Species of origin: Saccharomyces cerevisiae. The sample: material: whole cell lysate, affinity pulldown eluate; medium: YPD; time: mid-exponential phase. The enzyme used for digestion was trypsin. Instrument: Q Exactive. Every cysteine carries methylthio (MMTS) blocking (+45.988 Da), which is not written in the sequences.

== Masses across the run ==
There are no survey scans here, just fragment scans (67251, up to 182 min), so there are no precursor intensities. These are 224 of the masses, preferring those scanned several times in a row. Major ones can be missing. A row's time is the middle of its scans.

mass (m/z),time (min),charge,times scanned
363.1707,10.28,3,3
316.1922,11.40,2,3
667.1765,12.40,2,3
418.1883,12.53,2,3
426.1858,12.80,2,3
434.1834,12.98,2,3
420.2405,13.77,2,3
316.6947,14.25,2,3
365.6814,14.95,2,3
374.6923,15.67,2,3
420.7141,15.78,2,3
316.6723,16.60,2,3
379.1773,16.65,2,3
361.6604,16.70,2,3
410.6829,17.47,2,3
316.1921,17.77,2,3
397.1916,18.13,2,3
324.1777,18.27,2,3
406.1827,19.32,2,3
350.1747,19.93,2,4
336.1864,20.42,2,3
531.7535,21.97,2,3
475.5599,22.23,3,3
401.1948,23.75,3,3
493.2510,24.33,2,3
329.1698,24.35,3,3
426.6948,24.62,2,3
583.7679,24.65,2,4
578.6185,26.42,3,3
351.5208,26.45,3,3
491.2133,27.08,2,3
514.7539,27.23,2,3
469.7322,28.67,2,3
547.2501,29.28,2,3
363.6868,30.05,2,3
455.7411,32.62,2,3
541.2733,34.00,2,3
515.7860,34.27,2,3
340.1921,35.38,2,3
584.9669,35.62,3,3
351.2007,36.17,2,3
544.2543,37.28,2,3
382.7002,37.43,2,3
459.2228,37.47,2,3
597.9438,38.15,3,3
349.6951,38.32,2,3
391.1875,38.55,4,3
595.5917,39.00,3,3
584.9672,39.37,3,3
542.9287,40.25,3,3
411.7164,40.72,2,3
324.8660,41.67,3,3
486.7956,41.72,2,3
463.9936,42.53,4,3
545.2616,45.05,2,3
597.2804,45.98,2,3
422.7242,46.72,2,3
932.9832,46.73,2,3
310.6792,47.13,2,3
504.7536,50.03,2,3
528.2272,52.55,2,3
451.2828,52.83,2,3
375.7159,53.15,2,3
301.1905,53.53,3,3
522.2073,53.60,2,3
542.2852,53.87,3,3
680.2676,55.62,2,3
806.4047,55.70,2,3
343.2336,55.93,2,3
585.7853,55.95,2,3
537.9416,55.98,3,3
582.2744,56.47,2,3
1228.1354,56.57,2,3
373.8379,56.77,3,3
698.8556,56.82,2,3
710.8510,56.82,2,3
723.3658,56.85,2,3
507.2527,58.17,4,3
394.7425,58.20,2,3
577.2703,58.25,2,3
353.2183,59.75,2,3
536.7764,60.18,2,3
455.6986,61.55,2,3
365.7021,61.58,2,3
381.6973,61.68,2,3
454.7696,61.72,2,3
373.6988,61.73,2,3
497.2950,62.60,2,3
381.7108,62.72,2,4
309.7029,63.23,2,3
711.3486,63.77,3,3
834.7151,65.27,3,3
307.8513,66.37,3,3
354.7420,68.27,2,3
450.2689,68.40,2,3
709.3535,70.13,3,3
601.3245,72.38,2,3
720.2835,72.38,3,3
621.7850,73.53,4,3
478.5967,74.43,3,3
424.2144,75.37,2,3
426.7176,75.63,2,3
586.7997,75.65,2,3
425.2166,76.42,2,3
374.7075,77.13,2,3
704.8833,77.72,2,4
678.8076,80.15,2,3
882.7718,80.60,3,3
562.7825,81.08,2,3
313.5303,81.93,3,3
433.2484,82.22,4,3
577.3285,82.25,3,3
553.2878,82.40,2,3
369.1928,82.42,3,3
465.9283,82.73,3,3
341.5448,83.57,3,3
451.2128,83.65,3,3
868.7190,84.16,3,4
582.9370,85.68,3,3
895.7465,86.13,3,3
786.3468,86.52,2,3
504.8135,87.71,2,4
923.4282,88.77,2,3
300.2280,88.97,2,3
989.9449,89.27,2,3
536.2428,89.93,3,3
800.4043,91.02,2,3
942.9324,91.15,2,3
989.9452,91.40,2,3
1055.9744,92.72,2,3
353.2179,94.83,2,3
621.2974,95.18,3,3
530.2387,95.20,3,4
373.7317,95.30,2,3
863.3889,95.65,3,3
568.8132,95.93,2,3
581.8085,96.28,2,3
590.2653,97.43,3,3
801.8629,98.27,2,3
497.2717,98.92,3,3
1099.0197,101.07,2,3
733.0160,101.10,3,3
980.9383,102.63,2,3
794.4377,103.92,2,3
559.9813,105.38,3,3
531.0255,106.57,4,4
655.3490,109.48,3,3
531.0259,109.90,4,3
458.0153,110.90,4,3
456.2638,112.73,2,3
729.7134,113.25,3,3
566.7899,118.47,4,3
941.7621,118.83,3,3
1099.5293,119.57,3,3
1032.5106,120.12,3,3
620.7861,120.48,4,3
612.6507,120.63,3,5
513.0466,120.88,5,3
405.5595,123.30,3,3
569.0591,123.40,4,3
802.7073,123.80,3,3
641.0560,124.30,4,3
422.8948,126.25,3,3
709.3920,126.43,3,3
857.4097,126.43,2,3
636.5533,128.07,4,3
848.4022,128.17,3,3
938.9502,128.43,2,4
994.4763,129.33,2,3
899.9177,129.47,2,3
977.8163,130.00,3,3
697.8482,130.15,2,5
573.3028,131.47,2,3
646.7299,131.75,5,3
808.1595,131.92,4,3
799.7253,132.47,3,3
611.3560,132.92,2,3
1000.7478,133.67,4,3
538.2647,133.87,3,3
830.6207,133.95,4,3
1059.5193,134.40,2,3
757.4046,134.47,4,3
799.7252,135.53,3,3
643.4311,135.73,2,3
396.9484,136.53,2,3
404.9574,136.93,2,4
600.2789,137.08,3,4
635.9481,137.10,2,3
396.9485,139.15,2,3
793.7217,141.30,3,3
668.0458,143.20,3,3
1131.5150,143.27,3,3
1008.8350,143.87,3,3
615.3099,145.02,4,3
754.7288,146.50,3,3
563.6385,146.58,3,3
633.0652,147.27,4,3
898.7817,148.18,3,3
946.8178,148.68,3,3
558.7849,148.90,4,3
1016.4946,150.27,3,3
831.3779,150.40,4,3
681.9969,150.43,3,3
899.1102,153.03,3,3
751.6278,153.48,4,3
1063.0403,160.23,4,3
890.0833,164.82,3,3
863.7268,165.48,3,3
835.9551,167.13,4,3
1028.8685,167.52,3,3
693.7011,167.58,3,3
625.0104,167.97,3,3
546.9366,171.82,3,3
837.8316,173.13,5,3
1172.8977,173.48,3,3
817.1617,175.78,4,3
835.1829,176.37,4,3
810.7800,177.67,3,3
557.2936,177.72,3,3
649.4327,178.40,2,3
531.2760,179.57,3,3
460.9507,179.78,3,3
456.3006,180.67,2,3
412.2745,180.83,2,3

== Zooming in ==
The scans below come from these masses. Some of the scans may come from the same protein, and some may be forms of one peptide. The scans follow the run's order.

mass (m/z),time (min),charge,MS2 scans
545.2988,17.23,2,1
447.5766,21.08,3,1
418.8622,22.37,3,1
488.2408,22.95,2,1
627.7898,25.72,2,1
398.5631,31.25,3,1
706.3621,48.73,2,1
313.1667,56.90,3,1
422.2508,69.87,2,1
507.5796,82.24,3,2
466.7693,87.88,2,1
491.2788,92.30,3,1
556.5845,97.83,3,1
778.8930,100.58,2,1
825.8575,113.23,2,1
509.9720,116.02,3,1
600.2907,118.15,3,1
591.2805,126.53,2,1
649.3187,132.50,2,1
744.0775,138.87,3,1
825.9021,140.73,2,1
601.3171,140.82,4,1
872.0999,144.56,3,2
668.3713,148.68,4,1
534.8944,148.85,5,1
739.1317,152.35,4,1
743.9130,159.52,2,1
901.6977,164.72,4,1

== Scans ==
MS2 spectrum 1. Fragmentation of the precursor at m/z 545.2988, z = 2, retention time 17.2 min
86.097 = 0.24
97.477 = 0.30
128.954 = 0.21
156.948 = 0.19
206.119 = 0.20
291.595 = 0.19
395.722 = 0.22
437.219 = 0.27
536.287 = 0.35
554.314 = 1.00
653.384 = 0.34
Peak annotations:
  86.097 immonium L/I
  395.722 y7 2+
  437.219 b4
  536.287 b5
  554.314 y5
  653.384 y6
Candidate: IADHVGGHKR
Certainty: good
Next best: none close
Protein: Chromatin structure-remodeling complex protein RSC8 (RSC8, P43609)

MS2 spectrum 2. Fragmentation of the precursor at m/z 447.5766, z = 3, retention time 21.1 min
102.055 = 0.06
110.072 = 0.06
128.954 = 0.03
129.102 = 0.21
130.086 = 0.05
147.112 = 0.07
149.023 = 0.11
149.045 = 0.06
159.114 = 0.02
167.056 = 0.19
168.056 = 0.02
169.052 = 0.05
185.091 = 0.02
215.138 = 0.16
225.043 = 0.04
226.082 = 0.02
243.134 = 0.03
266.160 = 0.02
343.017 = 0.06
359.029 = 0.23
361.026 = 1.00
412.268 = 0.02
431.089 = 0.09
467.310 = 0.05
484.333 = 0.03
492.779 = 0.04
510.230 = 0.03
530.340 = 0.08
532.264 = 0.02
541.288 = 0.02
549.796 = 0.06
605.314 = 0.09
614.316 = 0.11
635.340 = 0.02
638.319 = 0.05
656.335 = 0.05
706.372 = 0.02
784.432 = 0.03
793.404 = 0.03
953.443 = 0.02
Peak annotations:
  102.055 immonium E
  110.072 immonium H
  129.102 y1-H2O
  130.086 y1-NH3
  147.112 y1
  215.138 a2
  243.134 b2
  412.268 y3
  492.779 y8 2+
  510.230 KDEH internal
  541.288 y9-NH3 2+
  549.796 y9 2+
  605.314 y10-H2O 2+
  614.316 y10 2+
  638.319 y5-H2O
  656.335 y5
  784.432 y6
Candidate: LENSLKDEHKK
Certainty: firm
Next best: none close
Protein: ATP-dependent RNA helicase DBP6 (DBP6, P53734)

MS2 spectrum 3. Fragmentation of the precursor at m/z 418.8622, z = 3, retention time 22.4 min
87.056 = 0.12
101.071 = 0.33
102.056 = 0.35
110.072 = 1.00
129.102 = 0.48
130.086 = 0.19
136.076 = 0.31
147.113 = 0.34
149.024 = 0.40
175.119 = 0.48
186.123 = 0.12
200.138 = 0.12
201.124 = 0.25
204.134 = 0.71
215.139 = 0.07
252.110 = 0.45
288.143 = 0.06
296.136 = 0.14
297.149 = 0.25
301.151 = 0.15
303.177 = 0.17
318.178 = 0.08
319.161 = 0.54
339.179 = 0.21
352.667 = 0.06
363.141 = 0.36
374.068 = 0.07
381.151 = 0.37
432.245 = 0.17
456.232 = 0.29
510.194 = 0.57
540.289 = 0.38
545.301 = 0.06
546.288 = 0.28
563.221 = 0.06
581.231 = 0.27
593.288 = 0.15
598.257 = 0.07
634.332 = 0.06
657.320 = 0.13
Peak annotations:
  87.056 immonium N
  101.071 immonium Q
  102.056 immonium E
  110.072 immonium H
  129.102 y1-H2O
  130.086 y1-NH3
  147.113 y1
  186.123 y2-H2O
  204.134 y2
  252.110 b2
  301.151 y3-H2O
  319.161 y3
  363.141 b3-H2O
  381.151 b3
  432.245 y4
  510.194 b4
  546.288 y5
  563.221 b5-H2O
  581.231 b5
  657.320 y6-NH3
Candidate: HNEEAQNLN[Deamidated]GK
Certainty: firm
Next best: none close
Protein: Replication factor C subunit 1 (RFC1, P38630)

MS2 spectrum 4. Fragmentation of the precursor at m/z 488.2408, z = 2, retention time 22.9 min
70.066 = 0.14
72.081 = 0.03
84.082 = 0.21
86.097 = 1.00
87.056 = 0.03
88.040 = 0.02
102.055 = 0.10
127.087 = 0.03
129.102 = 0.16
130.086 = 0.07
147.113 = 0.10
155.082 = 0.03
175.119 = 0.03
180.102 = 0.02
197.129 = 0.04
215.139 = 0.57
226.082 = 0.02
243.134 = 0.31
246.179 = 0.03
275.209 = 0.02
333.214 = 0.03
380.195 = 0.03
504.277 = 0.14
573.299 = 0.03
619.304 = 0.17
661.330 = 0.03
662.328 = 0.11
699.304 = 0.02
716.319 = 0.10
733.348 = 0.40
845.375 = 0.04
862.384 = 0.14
Peak annotations:
  72.081 immonium V
  84.082 immonium K-NH3
  86.097 immonium L/I
  87.056 immonium N
  102.055 immonium E
  129.102 y1-H2O
  130.086 y1-NH3
  147.113 y1
  215.139 a2
  243.134 b2
  246.179 y2
  333.214 y3
  504.277 y5
  619.304 y6
  716.319 y7-NH3
  733.348 y7
  862.384 y8
Candidate: LENN[Deamidated]GNSVK
Certainty: firm
Next best: none close
Protein: Chromatin structure-remodeling complex protein RSC8 (RSC8, P43609)

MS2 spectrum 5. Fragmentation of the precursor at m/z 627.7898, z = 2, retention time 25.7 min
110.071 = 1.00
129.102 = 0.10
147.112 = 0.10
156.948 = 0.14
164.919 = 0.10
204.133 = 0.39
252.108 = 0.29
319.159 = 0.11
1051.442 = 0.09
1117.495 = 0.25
The same neutral mass as scan 3, at another charge, but 3 min later. Recurring here: that scan's b2, y1, y2 and y3.
Peak annotations:
  110.071 immonium H
  129.102 y1-H2O
  147.112 y1
  204.133 y2
  252.108 b2
  319.159 y3
  1051.442 b9
Candidate: HNEEAQNLN[Deamidated]GK
Certainty: firm
Next best: none close
Protein: Replication factor C subunit 1 (RFC1, P38630)

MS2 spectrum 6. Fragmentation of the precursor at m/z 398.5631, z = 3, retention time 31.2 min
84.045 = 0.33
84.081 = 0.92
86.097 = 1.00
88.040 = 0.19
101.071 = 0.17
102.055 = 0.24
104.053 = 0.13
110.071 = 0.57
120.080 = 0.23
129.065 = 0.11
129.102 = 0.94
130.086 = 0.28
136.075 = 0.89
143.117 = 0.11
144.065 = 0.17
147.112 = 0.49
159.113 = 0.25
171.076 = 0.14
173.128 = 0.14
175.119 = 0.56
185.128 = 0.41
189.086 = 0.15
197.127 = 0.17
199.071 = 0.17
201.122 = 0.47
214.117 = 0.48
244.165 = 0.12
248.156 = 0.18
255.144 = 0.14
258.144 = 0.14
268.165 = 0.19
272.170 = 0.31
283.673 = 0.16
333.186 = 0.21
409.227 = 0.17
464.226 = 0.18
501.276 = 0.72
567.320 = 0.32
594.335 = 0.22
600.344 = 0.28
Peak annotations:
  84.045 immonium Q-NH3
  84.081 immonium K-NH3
  86.097 immonium L/I
  101.071 immonium Q
  110.071 immonium H
  175.119 y1
  255.144 y2-NH3
  258.144 GSI internal
  272.170 y2
  501.276 y4
  594.335 b6
  600.344 y5
Candidate: KHGSIAVTQPR
Certainty: good
Next best: none close
Protein: Probable ATP-dependent RNA helicase DHR2 (DHR2, P36009)

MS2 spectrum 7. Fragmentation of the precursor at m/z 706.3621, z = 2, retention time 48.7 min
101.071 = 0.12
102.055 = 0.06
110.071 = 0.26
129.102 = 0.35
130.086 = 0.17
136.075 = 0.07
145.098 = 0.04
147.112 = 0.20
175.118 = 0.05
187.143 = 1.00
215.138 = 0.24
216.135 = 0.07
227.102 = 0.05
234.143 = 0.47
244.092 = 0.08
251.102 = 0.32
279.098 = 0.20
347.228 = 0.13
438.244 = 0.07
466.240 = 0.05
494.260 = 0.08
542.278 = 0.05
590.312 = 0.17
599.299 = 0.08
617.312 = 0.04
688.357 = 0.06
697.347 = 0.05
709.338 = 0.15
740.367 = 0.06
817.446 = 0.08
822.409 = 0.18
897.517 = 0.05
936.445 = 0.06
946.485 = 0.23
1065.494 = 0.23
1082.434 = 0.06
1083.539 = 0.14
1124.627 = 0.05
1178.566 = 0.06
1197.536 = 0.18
Peak annotations:
  102.055 immonium E
  110.071 immonium H
  129.102 y1-H2O
  130.086 y1-NH3
  147.112 y1
  187.143 a2
  215.138 b2
  216.135 y2-H2O
  234.143 y2
  244.092 EN internal
  347.228 y3
  438.244 a4
  466.240 b4
  542.278 y9 2+
  590.312 y5
  599.299 y10 2+
  697.347 precursor-H2O 2+
  709.338 b6
  817.446 y7
  822.409 b7
  936.445 b8
  946.485 y8
  1065.494 b9
  1083.539 y9
  1178.566 b10
Candidate: TINHENINEISK
Certainty: firm
Next best: none close
Protein: Replication factor C subunit 1 (RFC1, P38630)

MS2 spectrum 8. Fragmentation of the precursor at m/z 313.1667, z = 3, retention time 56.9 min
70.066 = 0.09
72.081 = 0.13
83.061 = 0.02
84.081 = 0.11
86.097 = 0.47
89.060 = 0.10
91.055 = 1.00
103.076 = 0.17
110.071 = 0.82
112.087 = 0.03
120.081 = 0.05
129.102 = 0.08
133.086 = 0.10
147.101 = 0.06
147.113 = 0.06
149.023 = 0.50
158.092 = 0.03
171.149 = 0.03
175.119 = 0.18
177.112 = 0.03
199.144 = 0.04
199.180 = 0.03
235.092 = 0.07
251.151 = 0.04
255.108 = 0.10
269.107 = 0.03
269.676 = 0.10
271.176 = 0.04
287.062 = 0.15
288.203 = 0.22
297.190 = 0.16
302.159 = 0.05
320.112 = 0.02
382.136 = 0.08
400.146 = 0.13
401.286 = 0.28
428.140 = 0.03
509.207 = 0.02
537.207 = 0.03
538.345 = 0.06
Peak annotations:
  86.097 immonium L/I
  110.071 immonium H
  112.087 immonium R-NH3
  158.092 y1-NH3
  175.119 y1
  251.151 IH internal
  269.107 b4 2+
  269.676 y4 2+
  271.176 y2-NH3
  287.062 b2
  288.203 y2
  382.136 b3-H2O
  400.146 b3
  401.286 y3
  509.207 a4
  537.207 b4
  538.345 y4
Candidate: HCIHLLR
Certainty: firm
Next best: none close
Protein: Vacuolar aminopeptidase 1 (APE1, P14904)

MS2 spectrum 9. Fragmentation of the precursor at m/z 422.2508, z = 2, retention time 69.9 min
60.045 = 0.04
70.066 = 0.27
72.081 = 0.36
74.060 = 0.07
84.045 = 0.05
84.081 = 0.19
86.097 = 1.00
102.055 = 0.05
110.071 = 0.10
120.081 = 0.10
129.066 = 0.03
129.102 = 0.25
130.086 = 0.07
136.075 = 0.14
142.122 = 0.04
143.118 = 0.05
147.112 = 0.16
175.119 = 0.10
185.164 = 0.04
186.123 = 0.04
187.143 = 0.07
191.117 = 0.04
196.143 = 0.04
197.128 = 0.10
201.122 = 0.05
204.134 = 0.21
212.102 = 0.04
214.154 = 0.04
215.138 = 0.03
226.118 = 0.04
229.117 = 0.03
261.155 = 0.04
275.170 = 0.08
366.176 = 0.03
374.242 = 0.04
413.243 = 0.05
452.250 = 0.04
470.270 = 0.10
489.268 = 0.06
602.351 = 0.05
Peak annotations:
  84.045 immonium Q-NH3
  84.081 immonium K-NH3
  86.097 immonium L/I
  129.102 y1-H2O
  130.086 y1-NH3
  147.112 y1
  214.154 a2
  261.155 y2
  374.242 y3
  413.243 precursor-H2O 2+
  452.250 b4-H2O
  470.270 b4
  489.268 y4
  602.351 y5
Candidate: QILDLNK
Certainty: firm
Next best: none close
Protein: Chromatin structure-remodeling complex protein RSC8 (RSC8, P43609) (or a close relative)

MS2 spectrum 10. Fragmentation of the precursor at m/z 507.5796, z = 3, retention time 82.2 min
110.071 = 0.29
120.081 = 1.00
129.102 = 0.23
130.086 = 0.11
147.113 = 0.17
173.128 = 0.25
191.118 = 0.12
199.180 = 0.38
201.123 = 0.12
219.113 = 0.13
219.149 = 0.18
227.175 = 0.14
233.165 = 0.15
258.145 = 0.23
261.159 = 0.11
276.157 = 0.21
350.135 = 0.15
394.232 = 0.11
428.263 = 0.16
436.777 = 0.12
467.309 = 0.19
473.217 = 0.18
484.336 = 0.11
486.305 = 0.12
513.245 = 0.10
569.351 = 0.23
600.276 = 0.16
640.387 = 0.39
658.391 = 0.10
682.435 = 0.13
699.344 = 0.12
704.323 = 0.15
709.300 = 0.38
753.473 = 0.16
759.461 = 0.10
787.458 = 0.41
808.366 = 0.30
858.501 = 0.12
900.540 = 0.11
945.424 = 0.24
Peak annotations:
  110.071 immonium H
  120.081 immonium F
  129.102 y1-H2O
  130.086 y1-NH3
  147.113 y1
  173.128 a2
  201.123 b2
  233.165 FL-CO internal
  258.145 y2-H2O
  261.159 FL internal
  276.157 y2
  350.135 SDF internal
  473.217 y9 2+
  513.245 DFLH internal
  704.323 y13 2+
  709.300 y7
  808.366 y8
  945.424 y9
Candidate: LSDFLHVSSGSDEK
Certainty: firm
Next best: none close
Protein: Dolichyl-diphosphooligosaccharide--protein glycosyltransferase subunit 1 (OST1, P41543)

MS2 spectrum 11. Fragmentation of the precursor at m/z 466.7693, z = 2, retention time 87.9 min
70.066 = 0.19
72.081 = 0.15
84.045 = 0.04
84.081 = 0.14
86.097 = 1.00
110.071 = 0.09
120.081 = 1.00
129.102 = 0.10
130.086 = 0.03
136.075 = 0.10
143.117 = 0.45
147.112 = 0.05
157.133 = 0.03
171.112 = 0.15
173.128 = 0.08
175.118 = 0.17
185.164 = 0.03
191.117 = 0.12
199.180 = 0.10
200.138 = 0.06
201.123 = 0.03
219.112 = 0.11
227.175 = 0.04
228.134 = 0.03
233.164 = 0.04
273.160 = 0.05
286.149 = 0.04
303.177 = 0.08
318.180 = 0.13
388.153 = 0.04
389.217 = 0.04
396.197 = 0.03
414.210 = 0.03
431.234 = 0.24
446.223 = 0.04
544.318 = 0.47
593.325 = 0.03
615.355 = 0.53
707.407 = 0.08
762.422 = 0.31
Peak annotations:
  84.045 immonium Q-NH3
  86.097 immonium L/I
  120.081 immonium F
  143.117 a2
  171.112 b2
  175.118 y1
  191.117 FA-CO internal
  219.112 FA internal
  286.149 y2-NH3
  303.177 y2
  318.180 b3
  389.217 b4
  414.210 y3-NH3
  431.234 y3
  544.318 y4
  615.355 y5
  762.422 y6
Candidate: GLFAIQQR
Certainty: firm
Next best: none close
Protein: Proteasome assembly chaperone 2 (ADD66, P36040)

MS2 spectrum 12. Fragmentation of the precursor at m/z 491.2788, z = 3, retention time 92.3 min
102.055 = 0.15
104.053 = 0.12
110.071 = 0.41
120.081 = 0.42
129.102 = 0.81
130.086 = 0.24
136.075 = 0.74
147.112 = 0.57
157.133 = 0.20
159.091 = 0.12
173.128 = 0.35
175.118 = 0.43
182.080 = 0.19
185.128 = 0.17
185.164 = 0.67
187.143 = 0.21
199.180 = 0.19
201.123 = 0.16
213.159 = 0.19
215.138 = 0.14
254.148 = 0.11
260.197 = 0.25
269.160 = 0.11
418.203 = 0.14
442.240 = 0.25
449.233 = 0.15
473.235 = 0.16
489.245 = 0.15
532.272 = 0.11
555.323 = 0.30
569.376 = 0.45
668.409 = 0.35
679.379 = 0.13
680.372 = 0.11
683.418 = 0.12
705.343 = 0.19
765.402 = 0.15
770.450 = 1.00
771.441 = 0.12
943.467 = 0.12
Peak annotations:
  129.102 y1-H2O
  130.086 y1-NH3
  147.112 y1
  269.160 b5-H2O 2+
  442.240 b4
  449.233 y5
  555.323 b5
  668.409 b6
Candidate: RIGDILVNAATGSGK
Certainty: good
Next best: none close
Protein: ATP-dependent RNA helicase DBP6 (DBP6, P53734)

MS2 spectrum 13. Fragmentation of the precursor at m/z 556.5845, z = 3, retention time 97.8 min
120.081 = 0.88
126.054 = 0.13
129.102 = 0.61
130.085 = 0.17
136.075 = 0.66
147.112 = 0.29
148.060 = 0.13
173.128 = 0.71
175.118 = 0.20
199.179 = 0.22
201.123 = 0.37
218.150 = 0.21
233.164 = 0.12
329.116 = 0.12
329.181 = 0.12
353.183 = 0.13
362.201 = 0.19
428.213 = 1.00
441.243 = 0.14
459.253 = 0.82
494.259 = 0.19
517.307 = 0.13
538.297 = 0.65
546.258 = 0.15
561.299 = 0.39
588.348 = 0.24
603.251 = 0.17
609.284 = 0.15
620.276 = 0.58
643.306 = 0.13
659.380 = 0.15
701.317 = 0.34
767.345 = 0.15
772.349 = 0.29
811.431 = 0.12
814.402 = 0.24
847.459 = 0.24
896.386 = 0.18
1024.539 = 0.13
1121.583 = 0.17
Peak annotations:
  120.081 immonium F
  129.102 y1-H2O
  130.085 y1-NH3
  136.075 immonium Y
  147.112 y1
  201.123 y2-NH3
  218.150 y2
  329.181 y3-H2O
  494.259 y4
  603.251 b5-NH3
  609.284 y5
  620.276 b5
  767.345 b6
  772.349 y6
  896.386 b7
Candidate: QRYGDFEYDFEAK
Certainty: firm
Next best: none close
Protein: Adenylosuccinate synthetase (ADE12, P80210)

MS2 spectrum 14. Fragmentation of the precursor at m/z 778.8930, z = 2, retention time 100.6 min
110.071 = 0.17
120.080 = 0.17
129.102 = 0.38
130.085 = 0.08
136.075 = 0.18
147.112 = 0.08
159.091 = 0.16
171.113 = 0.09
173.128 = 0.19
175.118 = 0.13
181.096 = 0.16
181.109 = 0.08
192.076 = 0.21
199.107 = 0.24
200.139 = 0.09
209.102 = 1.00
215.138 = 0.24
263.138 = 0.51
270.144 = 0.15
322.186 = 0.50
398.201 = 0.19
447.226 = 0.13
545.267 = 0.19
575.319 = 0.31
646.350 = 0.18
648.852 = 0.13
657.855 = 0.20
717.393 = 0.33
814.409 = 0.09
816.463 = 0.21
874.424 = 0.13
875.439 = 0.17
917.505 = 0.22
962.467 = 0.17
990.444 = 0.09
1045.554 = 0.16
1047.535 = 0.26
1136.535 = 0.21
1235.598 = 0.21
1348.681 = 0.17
Peak annotations:
  110.071 immonium H
  120.080 immonium F
  129.102 y1-H2O
  130.085 y1-NH3
  147.112 y1
  181.109 a2
  209.102 b2
  322.186 b3
  1136.535 y9
  1235.598 y10
  1348.681 y11
Candidate: AHLVFDFHQVTDK
Certainty: good
Next best: none close
Protein: Adenylosuccinate synthetase (ADE12, P80210)

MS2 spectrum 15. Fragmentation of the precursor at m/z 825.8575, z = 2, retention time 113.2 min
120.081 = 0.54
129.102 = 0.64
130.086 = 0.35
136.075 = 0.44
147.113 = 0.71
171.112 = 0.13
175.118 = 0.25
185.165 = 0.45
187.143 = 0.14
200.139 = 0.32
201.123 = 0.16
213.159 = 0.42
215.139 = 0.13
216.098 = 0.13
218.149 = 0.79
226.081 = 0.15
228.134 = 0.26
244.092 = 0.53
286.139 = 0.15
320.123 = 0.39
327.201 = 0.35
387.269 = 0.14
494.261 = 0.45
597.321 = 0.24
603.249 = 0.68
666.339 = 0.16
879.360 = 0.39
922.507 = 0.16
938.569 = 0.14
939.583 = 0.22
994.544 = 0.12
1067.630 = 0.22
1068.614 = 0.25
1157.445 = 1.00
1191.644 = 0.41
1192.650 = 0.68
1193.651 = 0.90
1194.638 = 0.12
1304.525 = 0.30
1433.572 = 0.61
Compared with scan 13, this peptide measures about 17.03 Da lighter. Shared peaks include that scan's y1, y2 and y4. Shifted by that mass: scan 13's b5 to 603.249, b7 to 879.360.
Peak annotations:
  120.081 immonium F
  129.102 y1-H2O
  130.086 y1-NH3
  136.075 immonium Y
  147.113 y1
  200.139 y2-H2O
  201.123 y2-NH3
  218.149 y2
  320.123 GDF internal
  494.261 y4
  603.249 b5
  879.360 b7
  1157.445 b9
  1304.525 b10
  1433.572 b11
Candidate: [Gln->pyro-Glu]-QRYGDFEYDFEAK
Certainty: firm
Next best: none close
Protein: Adenylosuccinate synthetase (ADE12, P80210)

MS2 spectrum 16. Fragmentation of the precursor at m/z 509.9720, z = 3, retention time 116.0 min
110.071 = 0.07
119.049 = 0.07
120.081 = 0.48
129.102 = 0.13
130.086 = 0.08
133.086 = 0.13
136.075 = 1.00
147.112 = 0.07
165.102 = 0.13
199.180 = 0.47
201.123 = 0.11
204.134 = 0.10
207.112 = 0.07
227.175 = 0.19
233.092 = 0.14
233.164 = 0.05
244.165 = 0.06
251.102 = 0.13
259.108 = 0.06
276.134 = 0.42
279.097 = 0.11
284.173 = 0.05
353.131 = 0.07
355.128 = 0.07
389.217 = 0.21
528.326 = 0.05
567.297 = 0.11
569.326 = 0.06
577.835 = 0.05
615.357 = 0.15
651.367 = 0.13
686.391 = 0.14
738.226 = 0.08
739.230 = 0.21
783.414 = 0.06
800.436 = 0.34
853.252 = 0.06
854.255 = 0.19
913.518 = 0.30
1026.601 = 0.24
Peak annotations:
  120.081 immonium F
  129.102 y1-H2O
  130.086 y1-NH3
  147.112 y1
  199.180 a2
  227.175 b2
  244.165 y2
  276.134 FQ internal
  389.217 LFQ internal
  528.326 y4
  569.326 y10-NH3 2+
  577.835 y10 2+
  615.357 y5
  651.367 y11 2+
  686.391 y6
  783.414 y7-NH3
  800.436 y7
  913.518 y8
  1026.601 y9
Candidate: ILFQILNASQRPK
Certainty: firm
Next best: none close
Protein: Proteasome assembly chaperone 2 (ADD66, P36040)

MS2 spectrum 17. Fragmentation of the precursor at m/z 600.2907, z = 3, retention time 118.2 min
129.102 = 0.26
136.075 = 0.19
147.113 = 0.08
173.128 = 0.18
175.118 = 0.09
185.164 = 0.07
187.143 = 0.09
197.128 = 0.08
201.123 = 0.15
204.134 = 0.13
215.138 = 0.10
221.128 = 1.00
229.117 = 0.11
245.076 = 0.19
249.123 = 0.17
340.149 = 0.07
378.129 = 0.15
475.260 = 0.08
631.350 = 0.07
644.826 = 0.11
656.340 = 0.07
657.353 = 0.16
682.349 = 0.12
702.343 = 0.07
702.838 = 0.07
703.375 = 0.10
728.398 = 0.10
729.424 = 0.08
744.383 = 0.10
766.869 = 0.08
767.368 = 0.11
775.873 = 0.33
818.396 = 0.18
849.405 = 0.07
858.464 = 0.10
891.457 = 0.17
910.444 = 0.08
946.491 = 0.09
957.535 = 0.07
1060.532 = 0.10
Peak annotations:
  129.102 y1-H2O
  147.113 y1
  201.123 DL-CO internal
  204.134 y2
  221.128 a2
  229.117 DL internal
  249.123 b2
  378.129 FDD internal
  475.260 y4
  644.826 y11 2+
  702.343 y12 2+
  702.838 y12 2+ isotope
  703.375 y6
  766.869 y13-H2O 2+
  767.368 y13-NH3 2+
  775.873 y13 2+
  818.396 y7
  849.405 y14 2+
  946.491 y8
  1060.532 y9
Candidate: TFFDDLNKDLDRDGK
Certainty: firm
Next best: none close
Protein: ATP-dependent RNA helicase DBP6 (DBP6, P53734)

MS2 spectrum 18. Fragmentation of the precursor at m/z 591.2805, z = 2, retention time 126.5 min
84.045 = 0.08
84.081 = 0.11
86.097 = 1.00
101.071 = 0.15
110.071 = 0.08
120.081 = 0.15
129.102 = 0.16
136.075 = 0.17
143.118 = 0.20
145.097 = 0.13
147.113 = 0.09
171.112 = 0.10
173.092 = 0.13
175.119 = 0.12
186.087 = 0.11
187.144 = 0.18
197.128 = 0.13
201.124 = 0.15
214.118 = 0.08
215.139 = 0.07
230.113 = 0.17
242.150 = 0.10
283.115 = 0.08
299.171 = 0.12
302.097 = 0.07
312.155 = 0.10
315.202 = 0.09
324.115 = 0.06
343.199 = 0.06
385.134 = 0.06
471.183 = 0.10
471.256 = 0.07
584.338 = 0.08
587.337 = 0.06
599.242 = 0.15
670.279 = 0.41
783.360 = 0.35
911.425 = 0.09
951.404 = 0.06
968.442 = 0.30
Peak annotations:
  84.045 immonium Q-NH3
  86.097 immonium L/I
  101.071 immonium Q
  120.081 immonium F
  175.119 y1
  186.087 GQ internal
  214.118 b3
  242.150 QL internal
  299.171 GQL internal
  324.115 y2
  471.183 y3
  599.242 y4
  670.279 y5
  783.360 y6
  911.425 y7
  968.442 y8
Candidate: GGVGQLAQFCR
Certainty: firm
Next best: none close
Protein: Replication factor C subunit 1 (RFC1, P38630)

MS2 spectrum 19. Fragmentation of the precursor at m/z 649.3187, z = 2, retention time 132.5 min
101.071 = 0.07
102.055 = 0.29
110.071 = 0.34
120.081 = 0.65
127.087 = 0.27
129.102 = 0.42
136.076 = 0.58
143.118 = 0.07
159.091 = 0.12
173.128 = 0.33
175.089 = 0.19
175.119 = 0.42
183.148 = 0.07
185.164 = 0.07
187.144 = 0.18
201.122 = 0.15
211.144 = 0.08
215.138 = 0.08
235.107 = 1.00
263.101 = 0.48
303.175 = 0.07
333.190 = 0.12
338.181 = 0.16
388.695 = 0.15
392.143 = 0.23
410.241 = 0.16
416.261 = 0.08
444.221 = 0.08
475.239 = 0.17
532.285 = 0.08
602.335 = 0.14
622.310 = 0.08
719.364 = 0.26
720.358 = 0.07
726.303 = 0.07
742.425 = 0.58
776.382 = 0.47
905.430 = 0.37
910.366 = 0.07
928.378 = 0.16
Peak annotations: no assignments
Candidate: unassigned

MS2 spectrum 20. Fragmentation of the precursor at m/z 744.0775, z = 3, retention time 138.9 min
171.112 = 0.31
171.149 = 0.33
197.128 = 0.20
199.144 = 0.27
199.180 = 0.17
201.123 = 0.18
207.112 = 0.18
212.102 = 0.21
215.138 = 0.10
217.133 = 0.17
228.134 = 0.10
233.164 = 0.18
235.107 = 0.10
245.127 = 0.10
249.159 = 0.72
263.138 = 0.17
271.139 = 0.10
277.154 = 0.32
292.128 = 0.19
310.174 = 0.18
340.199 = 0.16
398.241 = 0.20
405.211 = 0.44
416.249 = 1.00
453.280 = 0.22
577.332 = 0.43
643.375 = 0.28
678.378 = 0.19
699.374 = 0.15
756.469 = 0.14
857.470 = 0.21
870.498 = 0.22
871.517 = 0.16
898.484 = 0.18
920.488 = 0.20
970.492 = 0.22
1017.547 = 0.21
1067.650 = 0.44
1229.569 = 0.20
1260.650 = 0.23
Peak annotations:
  201.123 y2-NH3
  212.102 PN internal
  228.134 LN internal
  249.159 a2
  277.154 b2
  292.128 YQ internal
  340.199 PNK internal
  398.241 y4-H2O
  405.211 b3
  416.249 y4
  453.280 LPNK internal
  643.375 y6
  870.498 y8
  1260.650 y11
Candidate: LYQLPNKLNEFNINIPTAK
Certainty: good
Next best: none close
Protein: ATP-dependent RNA helicase DBP6 (DBP6, P53734)

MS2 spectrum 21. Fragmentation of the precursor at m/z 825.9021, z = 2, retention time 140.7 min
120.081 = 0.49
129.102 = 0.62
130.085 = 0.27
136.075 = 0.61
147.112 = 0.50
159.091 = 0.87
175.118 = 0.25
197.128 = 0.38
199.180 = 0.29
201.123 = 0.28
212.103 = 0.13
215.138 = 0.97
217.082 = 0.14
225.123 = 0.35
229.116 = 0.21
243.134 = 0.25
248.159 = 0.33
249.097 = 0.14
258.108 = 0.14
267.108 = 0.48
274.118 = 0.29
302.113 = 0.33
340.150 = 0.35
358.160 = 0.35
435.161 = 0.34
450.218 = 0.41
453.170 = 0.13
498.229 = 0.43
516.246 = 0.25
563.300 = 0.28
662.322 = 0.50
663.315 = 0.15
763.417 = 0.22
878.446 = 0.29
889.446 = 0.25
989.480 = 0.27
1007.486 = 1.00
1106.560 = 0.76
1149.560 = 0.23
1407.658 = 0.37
Peak annotations: no assignments
Candidate: none found

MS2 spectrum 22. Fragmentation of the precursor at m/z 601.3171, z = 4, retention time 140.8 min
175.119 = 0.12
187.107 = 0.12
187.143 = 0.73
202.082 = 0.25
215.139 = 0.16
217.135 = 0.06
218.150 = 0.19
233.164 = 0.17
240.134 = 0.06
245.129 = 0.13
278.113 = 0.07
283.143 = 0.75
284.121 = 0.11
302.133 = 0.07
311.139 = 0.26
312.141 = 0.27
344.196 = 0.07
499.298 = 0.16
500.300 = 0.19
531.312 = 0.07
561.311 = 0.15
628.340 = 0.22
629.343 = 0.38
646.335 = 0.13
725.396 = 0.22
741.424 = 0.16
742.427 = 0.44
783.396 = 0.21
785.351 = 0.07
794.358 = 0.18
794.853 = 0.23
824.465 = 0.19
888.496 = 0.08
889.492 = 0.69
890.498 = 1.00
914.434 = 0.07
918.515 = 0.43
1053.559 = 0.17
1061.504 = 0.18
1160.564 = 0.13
Peak annotations:
  218.150 y2
  531.312 y5
  646.335 y6
  725.396 b6-H2O
  783.396 y7
  824.465 b7-H2O
  914.434 y8
  1061.504 y9
  1160.564 y10
Candidate: EQLKPFVVDSVVFMHN[Deamidated]AIEAK
Certainty: good
Next best: none close
Protein: Adenylosuccinate synthetase (ADE12, P80210)

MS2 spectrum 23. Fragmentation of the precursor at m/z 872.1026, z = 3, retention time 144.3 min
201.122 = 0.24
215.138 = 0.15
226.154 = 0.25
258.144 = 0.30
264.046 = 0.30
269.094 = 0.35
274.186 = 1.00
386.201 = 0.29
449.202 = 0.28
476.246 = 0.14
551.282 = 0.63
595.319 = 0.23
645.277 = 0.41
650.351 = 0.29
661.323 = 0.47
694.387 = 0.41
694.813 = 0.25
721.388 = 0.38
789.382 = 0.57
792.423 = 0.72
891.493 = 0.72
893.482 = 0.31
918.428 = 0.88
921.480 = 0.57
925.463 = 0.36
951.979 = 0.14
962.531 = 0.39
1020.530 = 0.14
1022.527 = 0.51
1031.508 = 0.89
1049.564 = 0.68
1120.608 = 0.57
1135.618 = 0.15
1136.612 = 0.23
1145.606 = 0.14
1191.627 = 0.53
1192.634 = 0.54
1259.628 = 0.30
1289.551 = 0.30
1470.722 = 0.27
Peak annotations:
  274.186 y2
  449.202 LGYD internal
  476.246 y4
  595.319 b6
  661.323 y6
  694.387 b7
  789.382 y7
  893.482 b9
  918.428 y8
  925.463 y16 2+
  951.979 y17-H2O 2+
  1022.527 b10
  1031.508 y9
  1135.618 b11
  1192.634 b12
  1259.628 y11
  1470.722 b14
Candidate: TTAAHLVAQELGYDILEQNASDVR
Certainty: good
Next best: none close
Protein: Replication factor C subunit 1 (RFC1, P38630)

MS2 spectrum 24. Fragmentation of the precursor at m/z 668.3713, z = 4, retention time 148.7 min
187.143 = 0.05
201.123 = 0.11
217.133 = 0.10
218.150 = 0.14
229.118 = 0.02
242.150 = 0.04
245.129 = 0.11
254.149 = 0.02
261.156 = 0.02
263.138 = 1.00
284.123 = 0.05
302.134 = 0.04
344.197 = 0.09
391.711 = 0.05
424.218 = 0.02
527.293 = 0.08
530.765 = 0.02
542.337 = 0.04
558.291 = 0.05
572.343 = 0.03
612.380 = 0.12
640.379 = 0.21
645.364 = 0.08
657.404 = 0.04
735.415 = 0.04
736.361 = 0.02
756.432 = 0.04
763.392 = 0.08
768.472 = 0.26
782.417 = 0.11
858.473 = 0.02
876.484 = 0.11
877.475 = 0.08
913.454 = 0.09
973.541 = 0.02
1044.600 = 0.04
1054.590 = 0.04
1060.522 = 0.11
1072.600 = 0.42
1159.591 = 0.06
Peak annotations:
  201.123 y2-NH3
  217.133 PF-CO internal
  218.150 y2
  242.150 QL internal
  245.129 PF internal
  284.123 VDS-H2O internal
  302.134 VDS internal
  344.197 PFV internal
  391.711 y7 2+
  527.293 b4
  530.765 y9 2+
  558.291 PFVVD internal
  612.380 a5
  640.379 b5
  756.432 b13 2+
  768.472 b6
  782.417 y7
  913.454 y8
  1060.522 y9
  1159.591 y10
Candidate: LREQLKPFVVDSVVFMHNAIEAK
Certainty: good
Next best: none close
Protein: Adenylosuccinate synthetase (ADE12, P80210)

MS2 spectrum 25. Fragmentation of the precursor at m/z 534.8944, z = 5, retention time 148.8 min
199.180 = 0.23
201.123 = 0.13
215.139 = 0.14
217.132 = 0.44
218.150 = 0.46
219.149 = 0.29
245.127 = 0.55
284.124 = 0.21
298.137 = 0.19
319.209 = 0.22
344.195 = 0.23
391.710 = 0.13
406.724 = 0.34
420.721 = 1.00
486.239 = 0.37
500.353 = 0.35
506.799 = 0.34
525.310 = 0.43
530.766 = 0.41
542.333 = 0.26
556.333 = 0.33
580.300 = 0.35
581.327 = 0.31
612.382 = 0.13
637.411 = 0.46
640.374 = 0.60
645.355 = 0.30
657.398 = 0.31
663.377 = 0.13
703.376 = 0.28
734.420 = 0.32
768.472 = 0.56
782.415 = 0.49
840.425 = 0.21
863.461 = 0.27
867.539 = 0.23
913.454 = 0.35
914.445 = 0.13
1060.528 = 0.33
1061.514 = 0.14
Same neutral mass as scan 24, in a different charge state and at about the same time. The peaks in common include that scan's b5, b6, y2, y7, y7 2+, y8, y9 and y9 2+.
Peak annotations:
  201.123 y2-NH3
  218.150 y2
  344.195 PFV internal
  391.710 y7 2+
  506.799 b8 2+
  530.766 y9 2+
  556.333 b9 2+
  580.300 y10 2+
  612.382 a5
  640.374 b5
  645.355 y6
  663.377 b11 2+
  768.472 b6
  782.415 y7
  913.454 y8
  1060.528 y9
Candidate: LREQLKPFVVDSVVFMHNAIEAK
Certainty: firm
Next best: none close
Protein: Adenylosuccinate synthetase (ADE12, P80210)

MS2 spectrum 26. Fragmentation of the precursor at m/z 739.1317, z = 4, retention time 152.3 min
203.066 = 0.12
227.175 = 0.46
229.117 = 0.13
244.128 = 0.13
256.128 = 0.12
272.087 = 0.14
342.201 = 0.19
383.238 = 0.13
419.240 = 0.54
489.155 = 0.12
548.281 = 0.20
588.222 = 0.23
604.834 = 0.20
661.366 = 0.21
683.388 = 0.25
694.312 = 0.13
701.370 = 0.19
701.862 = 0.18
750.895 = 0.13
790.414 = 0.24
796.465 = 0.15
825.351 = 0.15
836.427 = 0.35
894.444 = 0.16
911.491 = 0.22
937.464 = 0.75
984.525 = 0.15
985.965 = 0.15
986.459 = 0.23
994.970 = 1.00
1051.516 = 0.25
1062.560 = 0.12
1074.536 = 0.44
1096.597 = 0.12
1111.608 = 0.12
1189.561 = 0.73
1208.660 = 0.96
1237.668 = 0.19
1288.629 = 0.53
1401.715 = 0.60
Peak annotations:
  272.087 b3-H2O
  342.201 LDL internal
  383.238 y3
  604.834 y11 2+
  683.388 y6
  796.465 y7
  911.491 y8
  1096.597 y20 2+
  1111.608 y10
  1208.660 y11
Candidate: SSDSASNITAQDVLDKIPSLDLSNVHVK
Certainty: good
Next best: none close
Protein: Replication factor C subunit 1 (RFC1, P38630)

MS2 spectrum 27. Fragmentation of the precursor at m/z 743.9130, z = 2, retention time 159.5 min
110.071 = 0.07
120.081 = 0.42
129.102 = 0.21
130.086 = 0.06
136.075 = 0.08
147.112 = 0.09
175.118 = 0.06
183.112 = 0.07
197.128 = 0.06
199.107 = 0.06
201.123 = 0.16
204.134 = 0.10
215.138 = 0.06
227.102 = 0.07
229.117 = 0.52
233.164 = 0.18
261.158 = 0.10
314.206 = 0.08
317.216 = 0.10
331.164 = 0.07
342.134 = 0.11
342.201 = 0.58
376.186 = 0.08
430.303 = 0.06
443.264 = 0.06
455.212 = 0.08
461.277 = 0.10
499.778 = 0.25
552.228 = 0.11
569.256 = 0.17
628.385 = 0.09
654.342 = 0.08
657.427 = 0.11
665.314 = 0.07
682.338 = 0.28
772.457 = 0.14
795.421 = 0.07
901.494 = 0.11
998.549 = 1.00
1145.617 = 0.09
Peak annotations:
  120.081 immonium F
  129.102 y1-H2O
  130.086 y1-NH3
  147.112 y1
  199.107 PE-CO internal
  201.123 a2
  204.134 y2
  227.102 PE internal
  229.117 b2
  233.164 LF-CO internal
  261.158 LF internal
  314.206 a3
  317.216 y3
  342.201 b3
  376.186 DLF internal
  430.303 y4
  455.212 PEDL internal
  499.778 y9 2+
  569.256 PEDLN internal
  657.427 y6
  682.338 PEDLNI internal
  772.457 y7
  901.494 y8
  998.549 y9
  1145.617 y10
Candidate: LDLFPEDLNILGK
Certainty: firm
Next best: none close
Protein: Adenylosuccinate synthetase (ADE12, P80210)

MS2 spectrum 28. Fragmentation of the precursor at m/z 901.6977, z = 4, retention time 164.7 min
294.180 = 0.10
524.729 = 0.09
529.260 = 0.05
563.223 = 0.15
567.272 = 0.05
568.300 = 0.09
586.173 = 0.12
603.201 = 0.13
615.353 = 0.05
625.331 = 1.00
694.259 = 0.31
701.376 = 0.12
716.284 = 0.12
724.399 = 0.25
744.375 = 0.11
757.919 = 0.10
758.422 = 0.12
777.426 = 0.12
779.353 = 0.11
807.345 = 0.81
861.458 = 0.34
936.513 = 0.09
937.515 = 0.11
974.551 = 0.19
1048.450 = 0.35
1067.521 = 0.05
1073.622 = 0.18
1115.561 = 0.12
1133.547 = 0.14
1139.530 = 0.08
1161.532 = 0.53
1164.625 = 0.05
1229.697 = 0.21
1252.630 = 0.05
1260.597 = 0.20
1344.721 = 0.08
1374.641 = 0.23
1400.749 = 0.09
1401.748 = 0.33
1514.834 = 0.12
Peak annotations:
  294.180 y2
  524.729 b9 2+
  529.260 FHML internal
  563.223 b4
  603.201 PNCQN internal
  615.353 y11 2+
  625.331 y5
  694.259 b5
  701.376 y13 2+
  716.284 PNCQNL internal
  724.399 y6
  757.919 y14 2+
  758.422 y14 2+ isotope
  779.353 a6
  807.345 b6
  861.458 y7
  974.551 y8
  1048.450 b9
  1115.561 y20 2+
  1133.547 a10
  1161.532 b10
  1229.697 y11
  1260.597 b11
  1344.721 y12
  1374.641 b12
  1401.748 y13
  1514.834 y14
Candidate: YDFHMLPSGLVNPNCQNLLGN[Deamidated]GVVIHVPSFFK
Certainty: firm
Next best: none close
Protein: Adenylosuccinate synthetase (ADE12, P80210)

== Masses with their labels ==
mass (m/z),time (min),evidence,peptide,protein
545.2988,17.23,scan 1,IADHVGGHKR,RSC8
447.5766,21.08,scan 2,LENSLKDEHKK,DBP6
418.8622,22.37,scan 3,HNEEAQNLN[Deamidated]GK,RFC1
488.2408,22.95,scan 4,LENN[Deamidated]GNSVK,RSC8
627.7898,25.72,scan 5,HNEEAQNLN[Deamidated]GK,RFC1
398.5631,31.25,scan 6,KHGSIAVTQPR,DHR2
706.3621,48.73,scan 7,TINHENINEISK,RFC1
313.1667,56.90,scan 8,HCIHLLR,APE1
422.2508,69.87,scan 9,QILDLNK,RSC8 (or a close relative)
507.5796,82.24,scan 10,LSDFLHVSSGSDEK,OST1
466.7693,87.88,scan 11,GLFAIQQR,ADD66
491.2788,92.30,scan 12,RIGDILVNAATGSGK,DBP6
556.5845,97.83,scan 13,QRYGDFEYDFEAK,ADE12
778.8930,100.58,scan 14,AHLVFDFHQVTDK,ADE12
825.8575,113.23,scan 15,[Gln->pyro-Glu]-QRYGDFEYDFEAK,ADE12
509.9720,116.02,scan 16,ILFQILNASQRPK,ADD66
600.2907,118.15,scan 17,TFFDDLNKDLDRDGK,DBP6
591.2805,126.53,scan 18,GGVGQLAQFCR,RFC1
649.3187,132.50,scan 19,not assigned,-
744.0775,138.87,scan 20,LYQLPNKLNEFNINIPTAK,DBP6
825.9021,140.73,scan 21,not assigned,-
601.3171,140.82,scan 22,EQLKPFVVDSVVFMHN[Deamidated]AIEAK,ADE12
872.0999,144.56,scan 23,TTAAHLVAQELGYDILEQNASDVR,RFC1
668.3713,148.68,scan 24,LREQLKPFVVDSVVFMHNAIEAK,ADE12
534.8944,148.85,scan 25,LREQLKPFVVDSVVFMHNAIEAK,ADE12
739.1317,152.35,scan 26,SSDSASNITAQDVLDKIPSLDLSNVHVK,RFC1
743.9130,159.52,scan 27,LDLFPEDLNILGK,ADE12
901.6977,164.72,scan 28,YDFHMLPSGLVNPNCQNLLGN[Deamidated]GVVIHVPSFFK,ADE12

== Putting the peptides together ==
- Scans 1, 4 and 9: 3 peptides of Chromatin structure-remodeling complex protein RSC8 (RSC8, P43609). These scans cover residues 304-312, 337-346 and 478-484 of its 557 residues. 1 of the peptides could also come from a close relative.
- Scans 2, 12, 17 and 20: 4 peptides of ATP-dependent RNA helicase DBP6 (DBP6, P53734). These scans cover residues 226-240, 295-305, 408-426 and 579-593 of its 629 residues.
- Scans 3, 5, 7, 18, 23 and 26: 5 peptides of Replication factor C subunit 1 (RFC1, P38630). These scans cover residues 97-124, 360-383, 407-417, 435-445 and 530-541 of its 861 residues.
- Scans 11 and 16: 2 peptides of Proteasome assembly chaperone 2 (ADD66, P36040). These scans cover residues 79-86 and 188-200 of its 267 residues.
- Scans 13, 14, 15, 22, 24, 25, 27 and 28: 6 peptides of Adenylosuccinate synthetase (ADE12, P80210). These scans cover residues 49-80, 103-115, 180-192, 199-221 and 360-372 of its 433 residues.